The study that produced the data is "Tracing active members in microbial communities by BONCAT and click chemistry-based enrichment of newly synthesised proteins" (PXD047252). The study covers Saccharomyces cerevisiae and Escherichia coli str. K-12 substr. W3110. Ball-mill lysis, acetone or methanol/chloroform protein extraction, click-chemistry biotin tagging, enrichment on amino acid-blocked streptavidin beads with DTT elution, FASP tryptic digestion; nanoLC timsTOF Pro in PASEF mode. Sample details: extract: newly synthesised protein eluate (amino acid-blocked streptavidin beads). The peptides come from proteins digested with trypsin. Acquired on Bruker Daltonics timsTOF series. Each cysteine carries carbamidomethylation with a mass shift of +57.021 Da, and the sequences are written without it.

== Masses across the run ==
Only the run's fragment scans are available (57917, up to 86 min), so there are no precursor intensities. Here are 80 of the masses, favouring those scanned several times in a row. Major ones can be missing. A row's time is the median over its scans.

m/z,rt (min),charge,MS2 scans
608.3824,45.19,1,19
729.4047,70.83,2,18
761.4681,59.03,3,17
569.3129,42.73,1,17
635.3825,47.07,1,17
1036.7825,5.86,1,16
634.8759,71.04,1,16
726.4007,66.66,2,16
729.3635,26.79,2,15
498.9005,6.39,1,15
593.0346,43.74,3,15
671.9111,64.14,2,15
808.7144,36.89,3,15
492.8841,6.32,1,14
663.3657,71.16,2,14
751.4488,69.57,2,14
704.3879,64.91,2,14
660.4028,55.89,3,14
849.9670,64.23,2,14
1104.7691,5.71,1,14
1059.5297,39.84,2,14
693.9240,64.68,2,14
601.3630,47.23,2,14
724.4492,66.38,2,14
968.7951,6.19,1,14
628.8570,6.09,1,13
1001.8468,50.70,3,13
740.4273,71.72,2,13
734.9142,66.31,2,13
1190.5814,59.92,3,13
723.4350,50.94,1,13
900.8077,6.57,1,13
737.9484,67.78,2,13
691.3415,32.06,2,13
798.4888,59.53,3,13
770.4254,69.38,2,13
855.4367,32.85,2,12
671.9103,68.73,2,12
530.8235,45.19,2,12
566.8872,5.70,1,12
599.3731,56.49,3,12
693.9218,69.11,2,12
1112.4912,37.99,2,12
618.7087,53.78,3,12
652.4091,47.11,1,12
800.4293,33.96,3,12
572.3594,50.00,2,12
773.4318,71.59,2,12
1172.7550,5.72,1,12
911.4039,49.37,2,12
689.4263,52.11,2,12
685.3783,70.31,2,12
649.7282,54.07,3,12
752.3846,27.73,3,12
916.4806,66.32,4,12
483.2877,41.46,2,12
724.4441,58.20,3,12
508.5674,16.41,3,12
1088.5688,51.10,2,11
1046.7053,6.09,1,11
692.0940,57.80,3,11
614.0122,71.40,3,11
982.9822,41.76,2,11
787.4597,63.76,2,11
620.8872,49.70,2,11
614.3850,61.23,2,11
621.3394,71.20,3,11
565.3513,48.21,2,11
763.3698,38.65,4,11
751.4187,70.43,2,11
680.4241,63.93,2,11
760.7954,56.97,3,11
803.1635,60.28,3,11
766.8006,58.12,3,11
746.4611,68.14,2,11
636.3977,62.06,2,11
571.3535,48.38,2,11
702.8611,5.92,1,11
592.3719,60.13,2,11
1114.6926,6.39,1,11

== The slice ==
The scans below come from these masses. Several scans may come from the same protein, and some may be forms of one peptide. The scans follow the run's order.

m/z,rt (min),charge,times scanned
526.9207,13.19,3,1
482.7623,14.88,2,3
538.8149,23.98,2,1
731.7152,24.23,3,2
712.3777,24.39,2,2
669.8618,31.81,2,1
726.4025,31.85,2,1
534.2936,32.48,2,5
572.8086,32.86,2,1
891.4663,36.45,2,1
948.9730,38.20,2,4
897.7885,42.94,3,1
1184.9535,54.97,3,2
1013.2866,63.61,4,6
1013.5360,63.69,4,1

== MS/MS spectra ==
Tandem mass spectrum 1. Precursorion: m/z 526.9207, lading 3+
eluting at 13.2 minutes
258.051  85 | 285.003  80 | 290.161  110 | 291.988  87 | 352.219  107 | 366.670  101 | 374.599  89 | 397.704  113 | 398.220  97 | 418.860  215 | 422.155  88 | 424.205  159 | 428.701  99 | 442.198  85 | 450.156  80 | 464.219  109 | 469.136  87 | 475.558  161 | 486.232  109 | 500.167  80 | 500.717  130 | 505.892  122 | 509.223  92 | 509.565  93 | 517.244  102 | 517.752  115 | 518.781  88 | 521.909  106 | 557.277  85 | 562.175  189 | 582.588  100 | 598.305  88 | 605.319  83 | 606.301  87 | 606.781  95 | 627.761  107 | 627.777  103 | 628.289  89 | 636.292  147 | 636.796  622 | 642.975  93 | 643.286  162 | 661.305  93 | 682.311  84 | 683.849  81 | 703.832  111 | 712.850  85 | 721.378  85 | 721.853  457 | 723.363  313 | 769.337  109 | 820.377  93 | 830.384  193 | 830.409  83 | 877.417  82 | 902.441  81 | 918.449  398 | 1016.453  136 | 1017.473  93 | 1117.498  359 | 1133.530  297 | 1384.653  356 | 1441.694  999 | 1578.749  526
Labelled peaks:
424.21: y6(2+)
918.45: y7
517.24: y8(2+)
636.29: y10(2+)
1384.65: y11
1441.69: y12
661.31: b6
366.67: b7(2+)
605.32: y4-H2O
606.30: y4-NH3
830.38: y6-NH3
1016.45: y8-NH3
1117.50: y9-NH3
627.78: y10-NH3(2+)
712.85: y12-NH3(2+)
290.16: b3-H2O
643.29: b6-H2O
1578.75: precursor
Matches:
1) HGLHTDASHRYER (prob. 0.99)
From: Phenylalanine--tRNA ligase beta subunit (pheT, P07395)

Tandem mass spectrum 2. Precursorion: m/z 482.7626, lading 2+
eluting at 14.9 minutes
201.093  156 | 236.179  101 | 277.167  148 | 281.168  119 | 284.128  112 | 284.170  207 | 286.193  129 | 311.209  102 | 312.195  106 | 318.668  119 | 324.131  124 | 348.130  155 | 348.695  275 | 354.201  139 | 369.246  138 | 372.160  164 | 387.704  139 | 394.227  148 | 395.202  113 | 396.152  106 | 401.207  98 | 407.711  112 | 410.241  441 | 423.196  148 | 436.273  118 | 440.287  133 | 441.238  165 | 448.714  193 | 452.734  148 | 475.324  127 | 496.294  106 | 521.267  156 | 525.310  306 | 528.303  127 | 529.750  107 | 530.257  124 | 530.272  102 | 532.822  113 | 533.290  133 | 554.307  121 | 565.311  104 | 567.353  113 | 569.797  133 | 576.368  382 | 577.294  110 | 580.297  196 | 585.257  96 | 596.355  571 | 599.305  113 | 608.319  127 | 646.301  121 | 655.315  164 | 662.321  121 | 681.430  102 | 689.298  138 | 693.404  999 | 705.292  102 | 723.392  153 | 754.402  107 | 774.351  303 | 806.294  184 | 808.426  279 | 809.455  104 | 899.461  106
Labelled peaks:
284.17: y2
525.31: y4
596.36: y5
693.40: y6
808.43: y7
395.20: y3-NH3
410.24: internal PALQ
Matches:
1) GVDPALQHK (prob. 0.99)
From: Phenylalanine--tRNA ligase beta subunit (pheT, P07395)

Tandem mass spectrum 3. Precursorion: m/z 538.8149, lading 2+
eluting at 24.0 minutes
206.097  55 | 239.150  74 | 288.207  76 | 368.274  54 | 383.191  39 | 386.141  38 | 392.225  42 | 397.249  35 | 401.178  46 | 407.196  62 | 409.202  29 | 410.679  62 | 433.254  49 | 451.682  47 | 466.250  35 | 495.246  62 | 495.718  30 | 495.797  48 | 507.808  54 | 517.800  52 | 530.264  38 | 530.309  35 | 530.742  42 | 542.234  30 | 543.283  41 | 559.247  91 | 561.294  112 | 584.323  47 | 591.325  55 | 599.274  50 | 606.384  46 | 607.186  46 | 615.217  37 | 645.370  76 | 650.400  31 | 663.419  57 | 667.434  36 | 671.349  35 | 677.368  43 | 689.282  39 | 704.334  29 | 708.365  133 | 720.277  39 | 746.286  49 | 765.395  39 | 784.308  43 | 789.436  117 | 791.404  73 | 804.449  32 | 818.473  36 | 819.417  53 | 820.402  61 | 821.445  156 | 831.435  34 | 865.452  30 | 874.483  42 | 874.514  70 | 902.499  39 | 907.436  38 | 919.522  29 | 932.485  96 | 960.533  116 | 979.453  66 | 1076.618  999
Labelled peaks:
288.21: y2
561.29: y5
708.37: y6
821.45: y7
645.37: b5
789.44: b7
902.50: b8
543.28: y5-H2O
960.53: y8-NH3
239.15: b2-NH3
874.51: a8
530.31: precursor-NH3(2+)
1076.62: precursor
Matches:
1) VRIFESGLR (prob. 0.99)
From: Phenylalanine--tRNA ligase beta subunit (pheT, P07395)

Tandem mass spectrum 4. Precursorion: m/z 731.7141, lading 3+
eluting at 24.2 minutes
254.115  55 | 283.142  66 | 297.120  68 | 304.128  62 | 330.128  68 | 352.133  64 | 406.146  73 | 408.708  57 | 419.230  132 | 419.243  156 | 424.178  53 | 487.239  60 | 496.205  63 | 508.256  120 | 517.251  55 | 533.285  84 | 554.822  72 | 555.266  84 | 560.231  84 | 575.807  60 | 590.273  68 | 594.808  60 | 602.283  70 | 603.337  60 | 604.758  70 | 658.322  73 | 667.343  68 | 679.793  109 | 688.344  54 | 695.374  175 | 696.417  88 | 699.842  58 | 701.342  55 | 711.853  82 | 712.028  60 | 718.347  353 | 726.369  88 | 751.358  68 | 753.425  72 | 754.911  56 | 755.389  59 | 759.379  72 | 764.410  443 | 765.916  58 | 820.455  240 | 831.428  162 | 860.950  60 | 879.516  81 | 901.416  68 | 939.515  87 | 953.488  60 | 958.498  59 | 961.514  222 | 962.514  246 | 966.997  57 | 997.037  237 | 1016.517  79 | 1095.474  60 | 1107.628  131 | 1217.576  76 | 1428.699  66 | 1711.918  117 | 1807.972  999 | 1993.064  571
Labelled peaks:
1107.63: y10
695.37: y13(2+)
820.46: y15(2+)
1807.97: y17
961.51: y18(2+)
1993.06: y19
997.04: y19(2+)
667.34: b7
658.32: b14(2+)
1428.70: b15
754.91: y14-H2O(2+)
755.39: y14-NH3(2+)
254.12: b3-H2O
283.14: internal ANP
419.23: internal AAIY
419.24: internal PALH
Matches:
1) AEANPALHPGQSAAIYLKGER (prob. 0.90)
From: Phenylalanine--tRNA ligase beta subunit (pheT, P07395)

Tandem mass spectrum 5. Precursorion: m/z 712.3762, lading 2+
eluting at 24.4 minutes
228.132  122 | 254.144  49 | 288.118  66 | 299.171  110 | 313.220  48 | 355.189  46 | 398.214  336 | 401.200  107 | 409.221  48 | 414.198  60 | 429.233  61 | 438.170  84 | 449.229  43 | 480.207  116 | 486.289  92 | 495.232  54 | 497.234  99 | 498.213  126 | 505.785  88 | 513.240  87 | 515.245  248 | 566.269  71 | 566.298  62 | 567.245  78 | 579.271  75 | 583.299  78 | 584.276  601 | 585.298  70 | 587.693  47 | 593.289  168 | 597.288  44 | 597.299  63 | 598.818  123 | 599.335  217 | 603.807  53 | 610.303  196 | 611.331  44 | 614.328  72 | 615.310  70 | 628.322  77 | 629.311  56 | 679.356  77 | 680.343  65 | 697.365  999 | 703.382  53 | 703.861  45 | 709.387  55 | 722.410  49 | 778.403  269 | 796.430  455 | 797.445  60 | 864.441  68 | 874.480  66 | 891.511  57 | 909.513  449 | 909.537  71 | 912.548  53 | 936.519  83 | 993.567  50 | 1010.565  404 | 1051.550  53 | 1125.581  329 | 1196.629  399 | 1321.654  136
Labelled peaks:
398.21: y3
513.24: y4
584.28: y5
697.37: y6
796.43: y7
909.51: y8
1010.57: y9
505.79: y9(2+)
1125.58: y10
1196.63: y11
598.82: y11(2+)
228.13: b2
299.17: b3
414.20: b4
515.25: b5
628.32: b6
495.23: y4-H2O
566.27: y5-H2O
567.25: y5-NH3
679.36: y6-H2O
680.34: y6-NH3
891.51: y8-H2O
497.23: b5-H2O
498.21: b5-NH3
709.39: b7-H2O
703.38: precursor-H2O(2+)
703.86: precursor-NH3(2+)
288.12: internal ADT
401.20: internal ADTL
429.23: internal DTLV
438.17: internal ADHN
Matches:
1) LNADTLVIADHNK (prob. 0.99)
From: Phenylalanine--tRNA ligase beta subunit (pheT, P07395)

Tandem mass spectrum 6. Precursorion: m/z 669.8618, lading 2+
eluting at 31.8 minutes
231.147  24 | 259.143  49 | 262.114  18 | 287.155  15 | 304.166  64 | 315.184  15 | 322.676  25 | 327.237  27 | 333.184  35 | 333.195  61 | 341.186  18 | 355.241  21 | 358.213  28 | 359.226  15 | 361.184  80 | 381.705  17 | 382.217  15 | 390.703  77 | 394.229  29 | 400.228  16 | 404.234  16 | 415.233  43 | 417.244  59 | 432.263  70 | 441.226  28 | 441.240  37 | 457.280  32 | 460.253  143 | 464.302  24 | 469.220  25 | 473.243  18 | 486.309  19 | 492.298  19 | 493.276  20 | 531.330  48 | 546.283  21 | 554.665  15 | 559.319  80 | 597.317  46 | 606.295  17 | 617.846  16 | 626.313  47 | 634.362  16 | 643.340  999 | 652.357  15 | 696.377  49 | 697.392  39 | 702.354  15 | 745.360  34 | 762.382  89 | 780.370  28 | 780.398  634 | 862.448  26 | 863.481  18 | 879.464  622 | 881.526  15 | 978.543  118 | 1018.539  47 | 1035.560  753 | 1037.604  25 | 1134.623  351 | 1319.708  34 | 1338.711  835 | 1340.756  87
Labelled peaks:
417.24: y3
546.28: y4
643.34: y5
780.40: y6
390.70: y6(2+)
879.46: y7
978.54: y8
1134.62: y10
304.17: b3
361.18: b4
460.25: b5
559.32: b6
696.38: b7
1035.56: b10
626.31: y5-NH3
762.38: y6-H2O
862.45: y7-NH3
1018.54: y9-NH3
432.26: a5
531.33: a6
1338.71: precursor
Matches:
1) GFVGVVHPELER (prob. 0.99)
From: Phenylalanine--tRNA ligase beta subunit (pheT, P07395)

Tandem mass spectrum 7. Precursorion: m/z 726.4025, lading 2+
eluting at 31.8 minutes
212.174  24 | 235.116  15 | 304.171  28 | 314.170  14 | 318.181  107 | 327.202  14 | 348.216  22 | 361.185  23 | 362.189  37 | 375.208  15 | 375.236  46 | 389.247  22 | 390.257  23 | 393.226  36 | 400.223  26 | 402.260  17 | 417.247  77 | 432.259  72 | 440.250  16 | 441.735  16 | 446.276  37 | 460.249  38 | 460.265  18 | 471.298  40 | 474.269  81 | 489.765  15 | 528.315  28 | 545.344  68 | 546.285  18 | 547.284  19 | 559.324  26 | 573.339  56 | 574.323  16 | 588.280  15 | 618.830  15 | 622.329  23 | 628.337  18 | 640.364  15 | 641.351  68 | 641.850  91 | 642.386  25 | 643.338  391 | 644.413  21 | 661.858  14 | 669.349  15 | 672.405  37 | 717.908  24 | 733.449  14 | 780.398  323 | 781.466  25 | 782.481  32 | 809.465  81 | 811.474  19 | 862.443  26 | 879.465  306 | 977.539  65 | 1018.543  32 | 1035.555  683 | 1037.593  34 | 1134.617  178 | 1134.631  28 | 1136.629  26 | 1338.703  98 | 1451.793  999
Against scan 6, the neutral mass is about 113.08 Da heavier. Shared peaks include scan 6's y4, y5, y6, y7 and y10. Moved by the same mass: that scan's b3 to 417.25 (b4 here), b4 to 474.27 (b5 here), b5 to 573.34 (b6 here), b6 to 672.41 (b7 here), b7 to 809.47 (b8 here).
Labelled peaks:
546.29: y4
643.34: y5
780.40: y6
879.47: y7
489.77: y8(2+)
1134.63: y10
641.35: y11(2+)
1338.70: y12
318.18: b3
417.25: b4
474.27: b5
573.34: b6
672.41: b7
809.47: b8
1035.56: b10
400.22: y3-NH3
862.44: y7-NH3
1018.54: y9-NH3
446.28: a5
545.34: a6
644.41: a7
781.47: a8
1451.79: precursor
235.12: internal HP
361.19: internal GFVG
393.23: internal GVVH
641.85: y11(2+)+i
Matches:
1) IGFVGVVHPELER (prob. 0.99)
From: Phenylalanine--tRNA ligase beta subunit (pheT, P07395)

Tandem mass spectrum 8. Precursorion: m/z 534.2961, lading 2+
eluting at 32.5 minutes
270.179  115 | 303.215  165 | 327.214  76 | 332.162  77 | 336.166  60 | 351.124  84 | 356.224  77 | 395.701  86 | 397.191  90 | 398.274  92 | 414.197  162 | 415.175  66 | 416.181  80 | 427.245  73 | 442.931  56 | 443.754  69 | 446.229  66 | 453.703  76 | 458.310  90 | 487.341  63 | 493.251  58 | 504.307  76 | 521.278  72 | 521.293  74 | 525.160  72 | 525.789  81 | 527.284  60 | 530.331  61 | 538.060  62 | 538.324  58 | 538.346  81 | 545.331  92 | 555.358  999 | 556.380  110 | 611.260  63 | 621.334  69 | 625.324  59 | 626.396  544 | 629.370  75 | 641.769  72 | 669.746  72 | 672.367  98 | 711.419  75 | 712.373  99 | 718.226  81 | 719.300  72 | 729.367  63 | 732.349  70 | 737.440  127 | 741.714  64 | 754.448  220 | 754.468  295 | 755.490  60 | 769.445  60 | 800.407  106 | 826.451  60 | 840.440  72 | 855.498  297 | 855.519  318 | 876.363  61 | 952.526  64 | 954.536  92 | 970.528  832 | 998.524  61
Labelled peaks:
458.31: y4
555.36: y5
626.40: y6
754.45: y7
855.50: y8
970.53: y9
327.21: y3-H2O
952.53: y9-H2O
Matches:
1) PDTQAPLGIR (prob. 0.99)
From: Phenylalanine--tRNA ligase beta subunit (pheT, P07395)

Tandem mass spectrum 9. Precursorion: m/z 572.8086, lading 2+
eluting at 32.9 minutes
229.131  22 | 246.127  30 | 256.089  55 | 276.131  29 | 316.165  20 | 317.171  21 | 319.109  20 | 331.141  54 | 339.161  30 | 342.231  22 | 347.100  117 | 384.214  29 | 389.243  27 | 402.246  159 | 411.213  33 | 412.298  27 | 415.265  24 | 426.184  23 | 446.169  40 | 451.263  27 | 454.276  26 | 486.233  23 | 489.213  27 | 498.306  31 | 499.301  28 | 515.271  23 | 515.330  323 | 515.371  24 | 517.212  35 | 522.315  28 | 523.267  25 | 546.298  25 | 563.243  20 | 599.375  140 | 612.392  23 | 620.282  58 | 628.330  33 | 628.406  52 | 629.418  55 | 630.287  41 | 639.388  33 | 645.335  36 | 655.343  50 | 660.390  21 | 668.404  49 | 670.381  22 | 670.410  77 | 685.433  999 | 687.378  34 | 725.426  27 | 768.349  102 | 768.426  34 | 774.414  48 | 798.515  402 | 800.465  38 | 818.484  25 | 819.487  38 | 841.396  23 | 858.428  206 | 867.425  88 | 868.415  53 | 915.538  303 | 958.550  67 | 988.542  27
Labelled peaks:
402.25: y4
515.33: y5
628.41: y6
685.43: y7
798.52: y8
958.55: y9
347.10: b3
517.21: b5
630.29: b6
229.13: y2-NH3
498.31: y5-NH3
668.40: y7-NH3
319.11: a3
489.21: a5
331.14: internal CLG
446.17: internal DCLG
Matches:
1) ADCLGIIGVAR (prob. 0.99)
From: Phenylalanine--tRNA ligase beta subunit (pheT, P07395)

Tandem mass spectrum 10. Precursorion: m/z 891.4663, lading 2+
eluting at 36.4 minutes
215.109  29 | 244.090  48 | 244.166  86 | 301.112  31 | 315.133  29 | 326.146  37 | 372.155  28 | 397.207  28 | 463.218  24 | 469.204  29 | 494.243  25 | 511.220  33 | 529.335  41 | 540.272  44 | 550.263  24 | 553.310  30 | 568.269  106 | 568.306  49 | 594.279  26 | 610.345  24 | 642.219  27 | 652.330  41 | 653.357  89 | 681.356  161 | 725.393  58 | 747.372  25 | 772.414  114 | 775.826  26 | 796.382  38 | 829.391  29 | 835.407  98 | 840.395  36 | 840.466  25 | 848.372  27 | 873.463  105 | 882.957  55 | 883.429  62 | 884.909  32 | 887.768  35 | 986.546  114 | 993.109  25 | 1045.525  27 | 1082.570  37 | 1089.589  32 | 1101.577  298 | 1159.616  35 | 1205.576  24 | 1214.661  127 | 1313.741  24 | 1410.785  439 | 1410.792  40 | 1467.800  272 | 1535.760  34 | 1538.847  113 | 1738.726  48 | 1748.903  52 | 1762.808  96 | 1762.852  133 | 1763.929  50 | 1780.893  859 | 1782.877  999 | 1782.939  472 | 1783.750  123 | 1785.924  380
Labelled peaks:
244.17: y2
529.34: y5
772.41: y7
873.46: y8
986.55: y9
1101.58: y10
1214.66: y11
1313.74: y12
1410.79: y13
1467.80: y14
1538.85: y15
244.09: b3
315.13: b4
372.16: b5
469.20: b6
568.27: b7
681.36: b8
796.38: b9
725.39: y14-H2O(2+)
550.26: b7-H2O
653.36: a8
882.96: precursor-NH3(2+)
Matches:
1) GGEAGPVIDITNEATLPK (prob. 0.99)
From: Phenylalanine--tRNA ligase beta subunit (pheT, P07395)

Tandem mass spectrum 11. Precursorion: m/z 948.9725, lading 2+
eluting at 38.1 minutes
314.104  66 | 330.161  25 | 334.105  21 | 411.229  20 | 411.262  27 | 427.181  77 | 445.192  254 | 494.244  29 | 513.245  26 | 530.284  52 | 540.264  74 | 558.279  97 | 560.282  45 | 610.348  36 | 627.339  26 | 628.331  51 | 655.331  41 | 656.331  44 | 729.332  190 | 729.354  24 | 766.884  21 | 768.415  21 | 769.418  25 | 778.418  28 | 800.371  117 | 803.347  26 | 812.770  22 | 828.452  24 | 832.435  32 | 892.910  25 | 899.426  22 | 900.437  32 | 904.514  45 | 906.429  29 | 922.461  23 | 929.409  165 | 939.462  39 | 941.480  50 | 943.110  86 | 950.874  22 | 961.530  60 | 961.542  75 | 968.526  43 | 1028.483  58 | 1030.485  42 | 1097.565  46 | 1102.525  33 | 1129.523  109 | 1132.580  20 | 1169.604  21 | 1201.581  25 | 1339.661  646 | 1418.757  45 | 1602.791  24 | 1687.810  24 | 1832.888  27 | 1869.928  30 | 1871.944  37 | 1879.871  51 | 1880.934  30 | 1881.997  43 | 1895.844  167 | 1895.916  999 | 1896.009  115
Labelled peaks:
729.33: y6
800.37: y7
929.41: y8
1028.48: y9
1129.52: y10
1339.66: y12
445.19: b4
558.28: b5
655.33: b6
768.42: b7
968.53: b9
1097.57: b10
427.18: b4-H2O
540.26: b5-H2O
530.28: a5
411.26: internal PITV
Matches:
1) IDDTLPITVEAPEACPR (prob. 0.99)
From: Phenylalanine--tRNA ligase beta subunit (pheT, P07395)

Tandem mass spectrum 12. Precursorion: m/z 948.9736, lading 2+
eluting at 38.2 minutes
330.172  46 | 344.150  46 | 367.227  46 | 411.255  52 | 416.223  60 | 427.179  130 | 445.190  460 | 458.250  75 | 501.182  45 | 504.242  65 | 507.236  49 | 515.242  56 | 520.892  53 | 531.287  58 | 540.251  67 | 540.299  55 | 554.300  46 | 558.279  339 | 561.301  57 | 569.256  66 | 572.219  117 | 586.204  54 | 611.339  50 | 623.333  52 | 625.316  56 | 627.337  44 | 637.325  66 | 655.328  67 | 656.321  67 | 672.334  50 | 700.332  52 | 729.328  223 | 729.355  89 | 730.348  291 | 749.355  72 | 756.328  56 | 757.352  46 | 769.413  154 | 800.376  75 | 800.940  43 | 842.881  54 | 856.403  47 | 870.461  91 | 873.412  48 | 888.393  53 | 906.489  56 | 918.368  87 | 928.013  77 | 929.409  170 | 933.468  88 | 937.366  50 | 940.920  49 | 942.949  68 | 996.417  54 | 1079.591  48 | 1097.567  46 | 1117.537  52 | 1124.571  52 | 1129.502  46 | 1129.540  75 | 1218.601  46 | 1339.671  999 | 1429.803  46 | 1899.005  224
The same precursor as scan 11 and at about the same time. Recurring here: scan 11's b5, b6, b10, y6, y7, y8, y10 and y12.
Labelled peaks:
729.33: y6
800.38: y7
929.41: y8
1129.54: y10
1339.67: y12
344.15: b3
445.19: b4
558.28: b5
655.33: b6
1097.57: b10
427.18: b4-H2O
637.33: b6-H2O
627.34: a6
540.30: internal PITVE
611.34: internal PITVEA
Matches:
1) IDDTLPITVEAPEACPR (prob. 0.99)
From: Phenylalanine--tRNA ligase beta subunit (pheT, P07395)

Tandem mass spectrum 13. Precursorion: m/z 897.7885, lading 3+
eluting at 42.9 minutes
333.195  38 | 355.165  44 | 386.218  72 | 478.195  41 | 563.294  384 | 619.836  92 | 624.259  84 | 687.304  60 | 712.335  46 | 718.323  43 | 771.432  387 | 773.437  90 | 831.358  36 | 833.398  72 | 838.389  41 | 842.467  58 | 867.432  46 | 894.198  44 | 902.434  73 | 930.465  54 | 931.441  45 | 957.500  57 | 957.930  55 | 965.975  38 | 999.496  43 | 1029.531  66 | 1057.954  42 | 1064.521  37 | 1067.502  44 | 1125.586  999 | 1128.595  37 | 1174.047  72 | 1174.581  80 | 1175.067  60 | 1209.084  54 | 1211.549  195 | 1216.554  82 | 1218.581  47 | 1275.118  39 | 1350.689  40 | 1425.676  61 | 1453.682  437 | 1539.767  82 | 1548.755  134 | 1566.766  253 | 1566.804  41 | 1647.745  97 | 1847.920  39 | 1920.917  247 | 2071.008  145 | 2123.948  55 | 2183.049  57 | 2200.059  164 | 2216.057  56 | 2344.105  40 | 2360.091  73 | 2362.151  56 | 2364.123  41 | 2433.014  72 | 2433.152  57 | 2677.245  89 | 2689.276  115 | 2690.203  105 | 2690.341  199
Labelled peaks:
771.43: y7
386.22: y7(2+)
842.47: y8
957.50: y9
1125.59: y11
563.29: y11(2+)
619.84: y12(2+)
2362.15: y23
1211.55: b12
1453.68: b14
1566.77: b15
1920.92: b19
1350.69: y13-NH3
1548.76: b15-H2O
1425.68: a14
Matches:
1) SELGISDDHSGIIELPADAPIGTDIR (prob. 0.90)
From: Phenylalanine--tRNA ligase beta subunit (pheT, P07395)

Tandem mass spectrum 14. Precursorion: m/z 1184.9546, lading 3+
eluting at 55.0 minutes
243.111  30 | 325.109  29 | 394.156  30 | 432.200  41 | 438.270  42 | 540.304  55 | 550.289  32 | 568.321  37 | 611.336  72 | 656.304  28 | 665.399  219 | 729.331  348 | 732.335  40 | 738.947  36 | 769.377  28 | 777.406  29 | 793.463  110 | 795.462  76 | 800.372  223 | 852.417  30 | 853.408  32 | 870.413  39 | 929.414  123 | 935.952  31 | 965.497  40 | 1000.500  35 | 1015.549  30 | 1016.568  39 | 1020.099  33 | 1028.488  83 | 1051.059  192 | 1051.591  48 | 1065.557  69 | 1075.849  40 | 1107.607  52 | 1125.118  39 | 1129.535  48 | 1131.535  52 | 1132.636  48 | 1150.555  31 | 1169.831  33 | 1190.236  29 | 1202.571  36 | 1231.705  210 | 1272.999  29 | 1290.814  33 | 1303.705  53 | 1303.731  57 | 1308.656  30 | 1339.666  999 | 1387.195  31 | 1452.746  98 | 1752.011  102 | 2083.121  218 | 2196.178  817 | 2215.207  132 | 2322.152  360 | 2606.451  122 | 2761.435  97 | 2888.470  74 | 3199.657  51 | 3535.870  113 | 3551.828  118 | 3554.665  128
Relative to scan 12, this peptide measures about 1655.91 Da heavier. Shared peaks include scan 12's y6, y7, y8, y10 and y12.
Labelled peaks:
432.20: y3
729.33: y6
800.37: y7
929.41: y8
1028.49: y9
1129.54: y10
1339.67: y12
1452.75: y13
777.41: y14(2+)
2322.15: y22
2888.47: y27
243.11: b2
665.40: b6
793.46: b7
1132.64: b10
1231.71: b11
1752.01: b17-H2O
2083.12: b20-H2O
2196.18: b21-H2O
2606.45: b25-H2O
438.27: internal PLVQ
540.30: internal PITVE
611.34: internal PITVEA
Matches:
1) NQLPLVQPEIVPVGATIDDTLPITVEAPEACPR (prob. 0.90)
From: Phenylalanine--tRNA ligase beta subunit (pheT, P07395)

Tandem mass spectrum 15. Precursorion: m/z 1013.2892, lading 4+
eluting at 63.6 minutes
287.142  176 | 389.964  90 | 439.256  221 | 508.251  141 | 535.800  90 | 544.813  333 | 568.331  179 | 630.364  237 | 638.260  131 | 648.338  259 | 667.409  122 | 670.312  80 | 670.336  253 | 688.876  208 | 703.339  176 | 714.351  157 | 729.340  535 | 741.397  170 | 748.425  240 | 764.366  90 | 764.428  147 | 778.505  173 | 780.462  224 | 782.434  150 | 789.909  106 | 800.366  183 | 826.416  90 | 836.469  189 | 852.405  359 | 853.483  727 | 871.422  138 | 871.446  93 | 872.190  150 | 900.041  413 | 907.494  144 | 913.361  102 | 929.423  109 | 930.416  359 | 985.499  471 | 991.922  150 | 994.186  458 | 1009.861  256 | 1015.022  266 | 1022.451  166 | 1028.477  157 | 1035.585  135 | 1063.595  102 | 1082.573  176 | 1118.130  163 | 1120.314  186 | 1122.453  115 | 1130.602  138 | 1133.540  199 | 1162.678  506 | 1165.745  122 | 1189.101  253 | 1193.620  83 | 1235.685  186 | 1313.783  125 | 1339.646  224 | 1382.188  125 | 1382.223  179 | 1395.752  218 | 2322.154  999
Against scan 14, this peptide measures about 497.29 Da heavier. Shared peaks include that scan's y6, y7, y8, y9, y12 and y22. Moved by the same mass: scan 14's b6 to 1162.68 (b11 here).
Labelled peaks:
729.34: y6
800.37: y7
929.42: y8
1028.48: y9
1339.65: y12
670.34: y12(2+)
2322.15: y22
853.48: b8
1063.60: b10
1162.68: b11
826.42: y15-NH3(2+)
439.26: internal PEIV
Matches:
1) DVAVLNQLPLVQPEIVPVGATIDDTLPITVEAPEACPR (prob. 0.60)
From: Phenylalanine--tRNA ligase beta subunit (pheT, P07395), if the peptide is right

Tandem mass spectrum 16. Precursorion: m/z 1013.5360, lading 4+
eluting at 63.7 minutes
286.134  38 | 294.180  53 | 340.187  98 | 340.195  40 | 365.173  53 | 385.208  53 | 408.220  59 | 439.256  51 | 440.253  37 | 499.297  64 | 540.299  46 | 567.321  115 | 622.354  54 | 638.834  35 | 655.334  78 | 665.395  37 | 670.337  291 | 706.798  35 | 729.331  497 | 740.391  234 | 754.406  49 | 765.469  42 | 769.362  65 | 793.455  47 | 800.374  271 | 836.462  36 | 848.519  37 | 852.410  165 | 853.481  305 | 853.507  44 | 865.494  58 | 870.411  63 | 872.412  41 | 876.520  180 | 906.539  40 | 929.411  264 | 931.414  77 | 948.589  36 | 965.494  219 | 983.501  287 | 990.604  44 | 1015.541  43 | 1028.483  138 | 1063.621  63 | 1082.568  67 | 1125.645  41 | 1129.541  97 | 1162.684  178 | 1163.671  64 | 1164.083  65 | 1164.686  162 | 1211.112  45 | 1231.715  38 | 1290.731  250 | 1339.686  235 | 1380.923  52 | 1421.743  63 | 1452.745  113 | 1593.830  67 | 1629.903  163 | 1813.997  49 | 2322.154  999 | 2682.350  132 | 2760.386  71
Relative to scan 12, this peptide measures about 2154.18 Da heavier. Recurring here: that scan's y6, y7, y8, y10 and y12.
Labelled peaks:
729.33: y6
365.17: y6(2+)
800.37: y7
929.41: y8
1028.48: y9
1129.54: y10
1339.69: y12
670.34: y12(2+)
1452.75: y13
2322.15: y22
1211.11: y23(2+)
2760.39: y26
385.21: b4
740.39: b7
853.48: b8
1063.62: b10
1162.68: b11
836.46: b8-NH3
340.19: internal PEI
439.26: internal PLVE
540.30: internal PITVE
Matches:
1) DVAVLNQLPLVEPEIVPVGATIDDTLPITVEAPEACPR (prob. 0.80)
2) DVAVLNQLPLVQPEIVPVGATIDDTLPITVEAPEACPR selected as M+1 (prob. 0.10)
From: Phenylalanine--tRNA ligase beta subunit (pheT, P07395) (or a close relative), if the peptide is right

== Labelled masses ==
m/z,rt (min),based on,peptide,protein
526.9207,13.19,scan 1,HGLHTDASHRYER,pheT
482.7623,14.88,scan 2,GVDPALQHK,pheT
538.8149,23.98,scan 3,VRIFESGLR,pheT
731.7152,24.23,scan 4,AEANPALHPGQSAAIYLKGER,pheT
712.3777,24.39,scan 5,LNADTLVIADHNK,pheT
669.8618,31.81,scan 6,GFVGVVHPELER,pheT
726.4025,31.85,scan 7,IGFVGVVHPELER,pheT
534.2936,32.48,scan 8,PDTQAPLGIR,pheT
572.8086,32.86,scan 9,ADCLGIIGVAR,pheT
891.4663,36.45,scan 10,GGEAGPVIDITNEATLPK,pheT
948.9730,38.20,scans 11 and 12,IDDTLPITVEAPEACPR,pheT
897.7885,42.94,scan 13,SELGISDDHSGIIELPADAPIGTDIR,pheT
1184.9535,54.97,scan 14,NQLPLVQPEIVPVGATIDDTLPITVEAPEACPR,pheT
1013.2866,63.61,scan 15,DVAVLNQLPLVQPEIVPVGATIDDTLPITVEAPEACPR (uncertain),"pheT, if the peptide is right"
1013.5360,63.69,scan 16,DVAVLNQLPLVEPEIVPVGATIDDTLPITVEAPEACPR (uncertain),"pheT (or a close relative), if the peptide is right"

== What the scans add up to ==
- Scans 1, 2, 3, 4, 5, 6, 7, 8, 9, 10, 11, 12, 13 and 14: 13 peptides of Phenylalanine--tRNA ligase beta subunit (pheT, P07395). These scans cover residues 123-148, 167-177, 183-215, 297-309, 350-371, 385-402, 567-575, 578-587 and 638-671 of its 795 residues. Scans 15 and 16 may belong here too.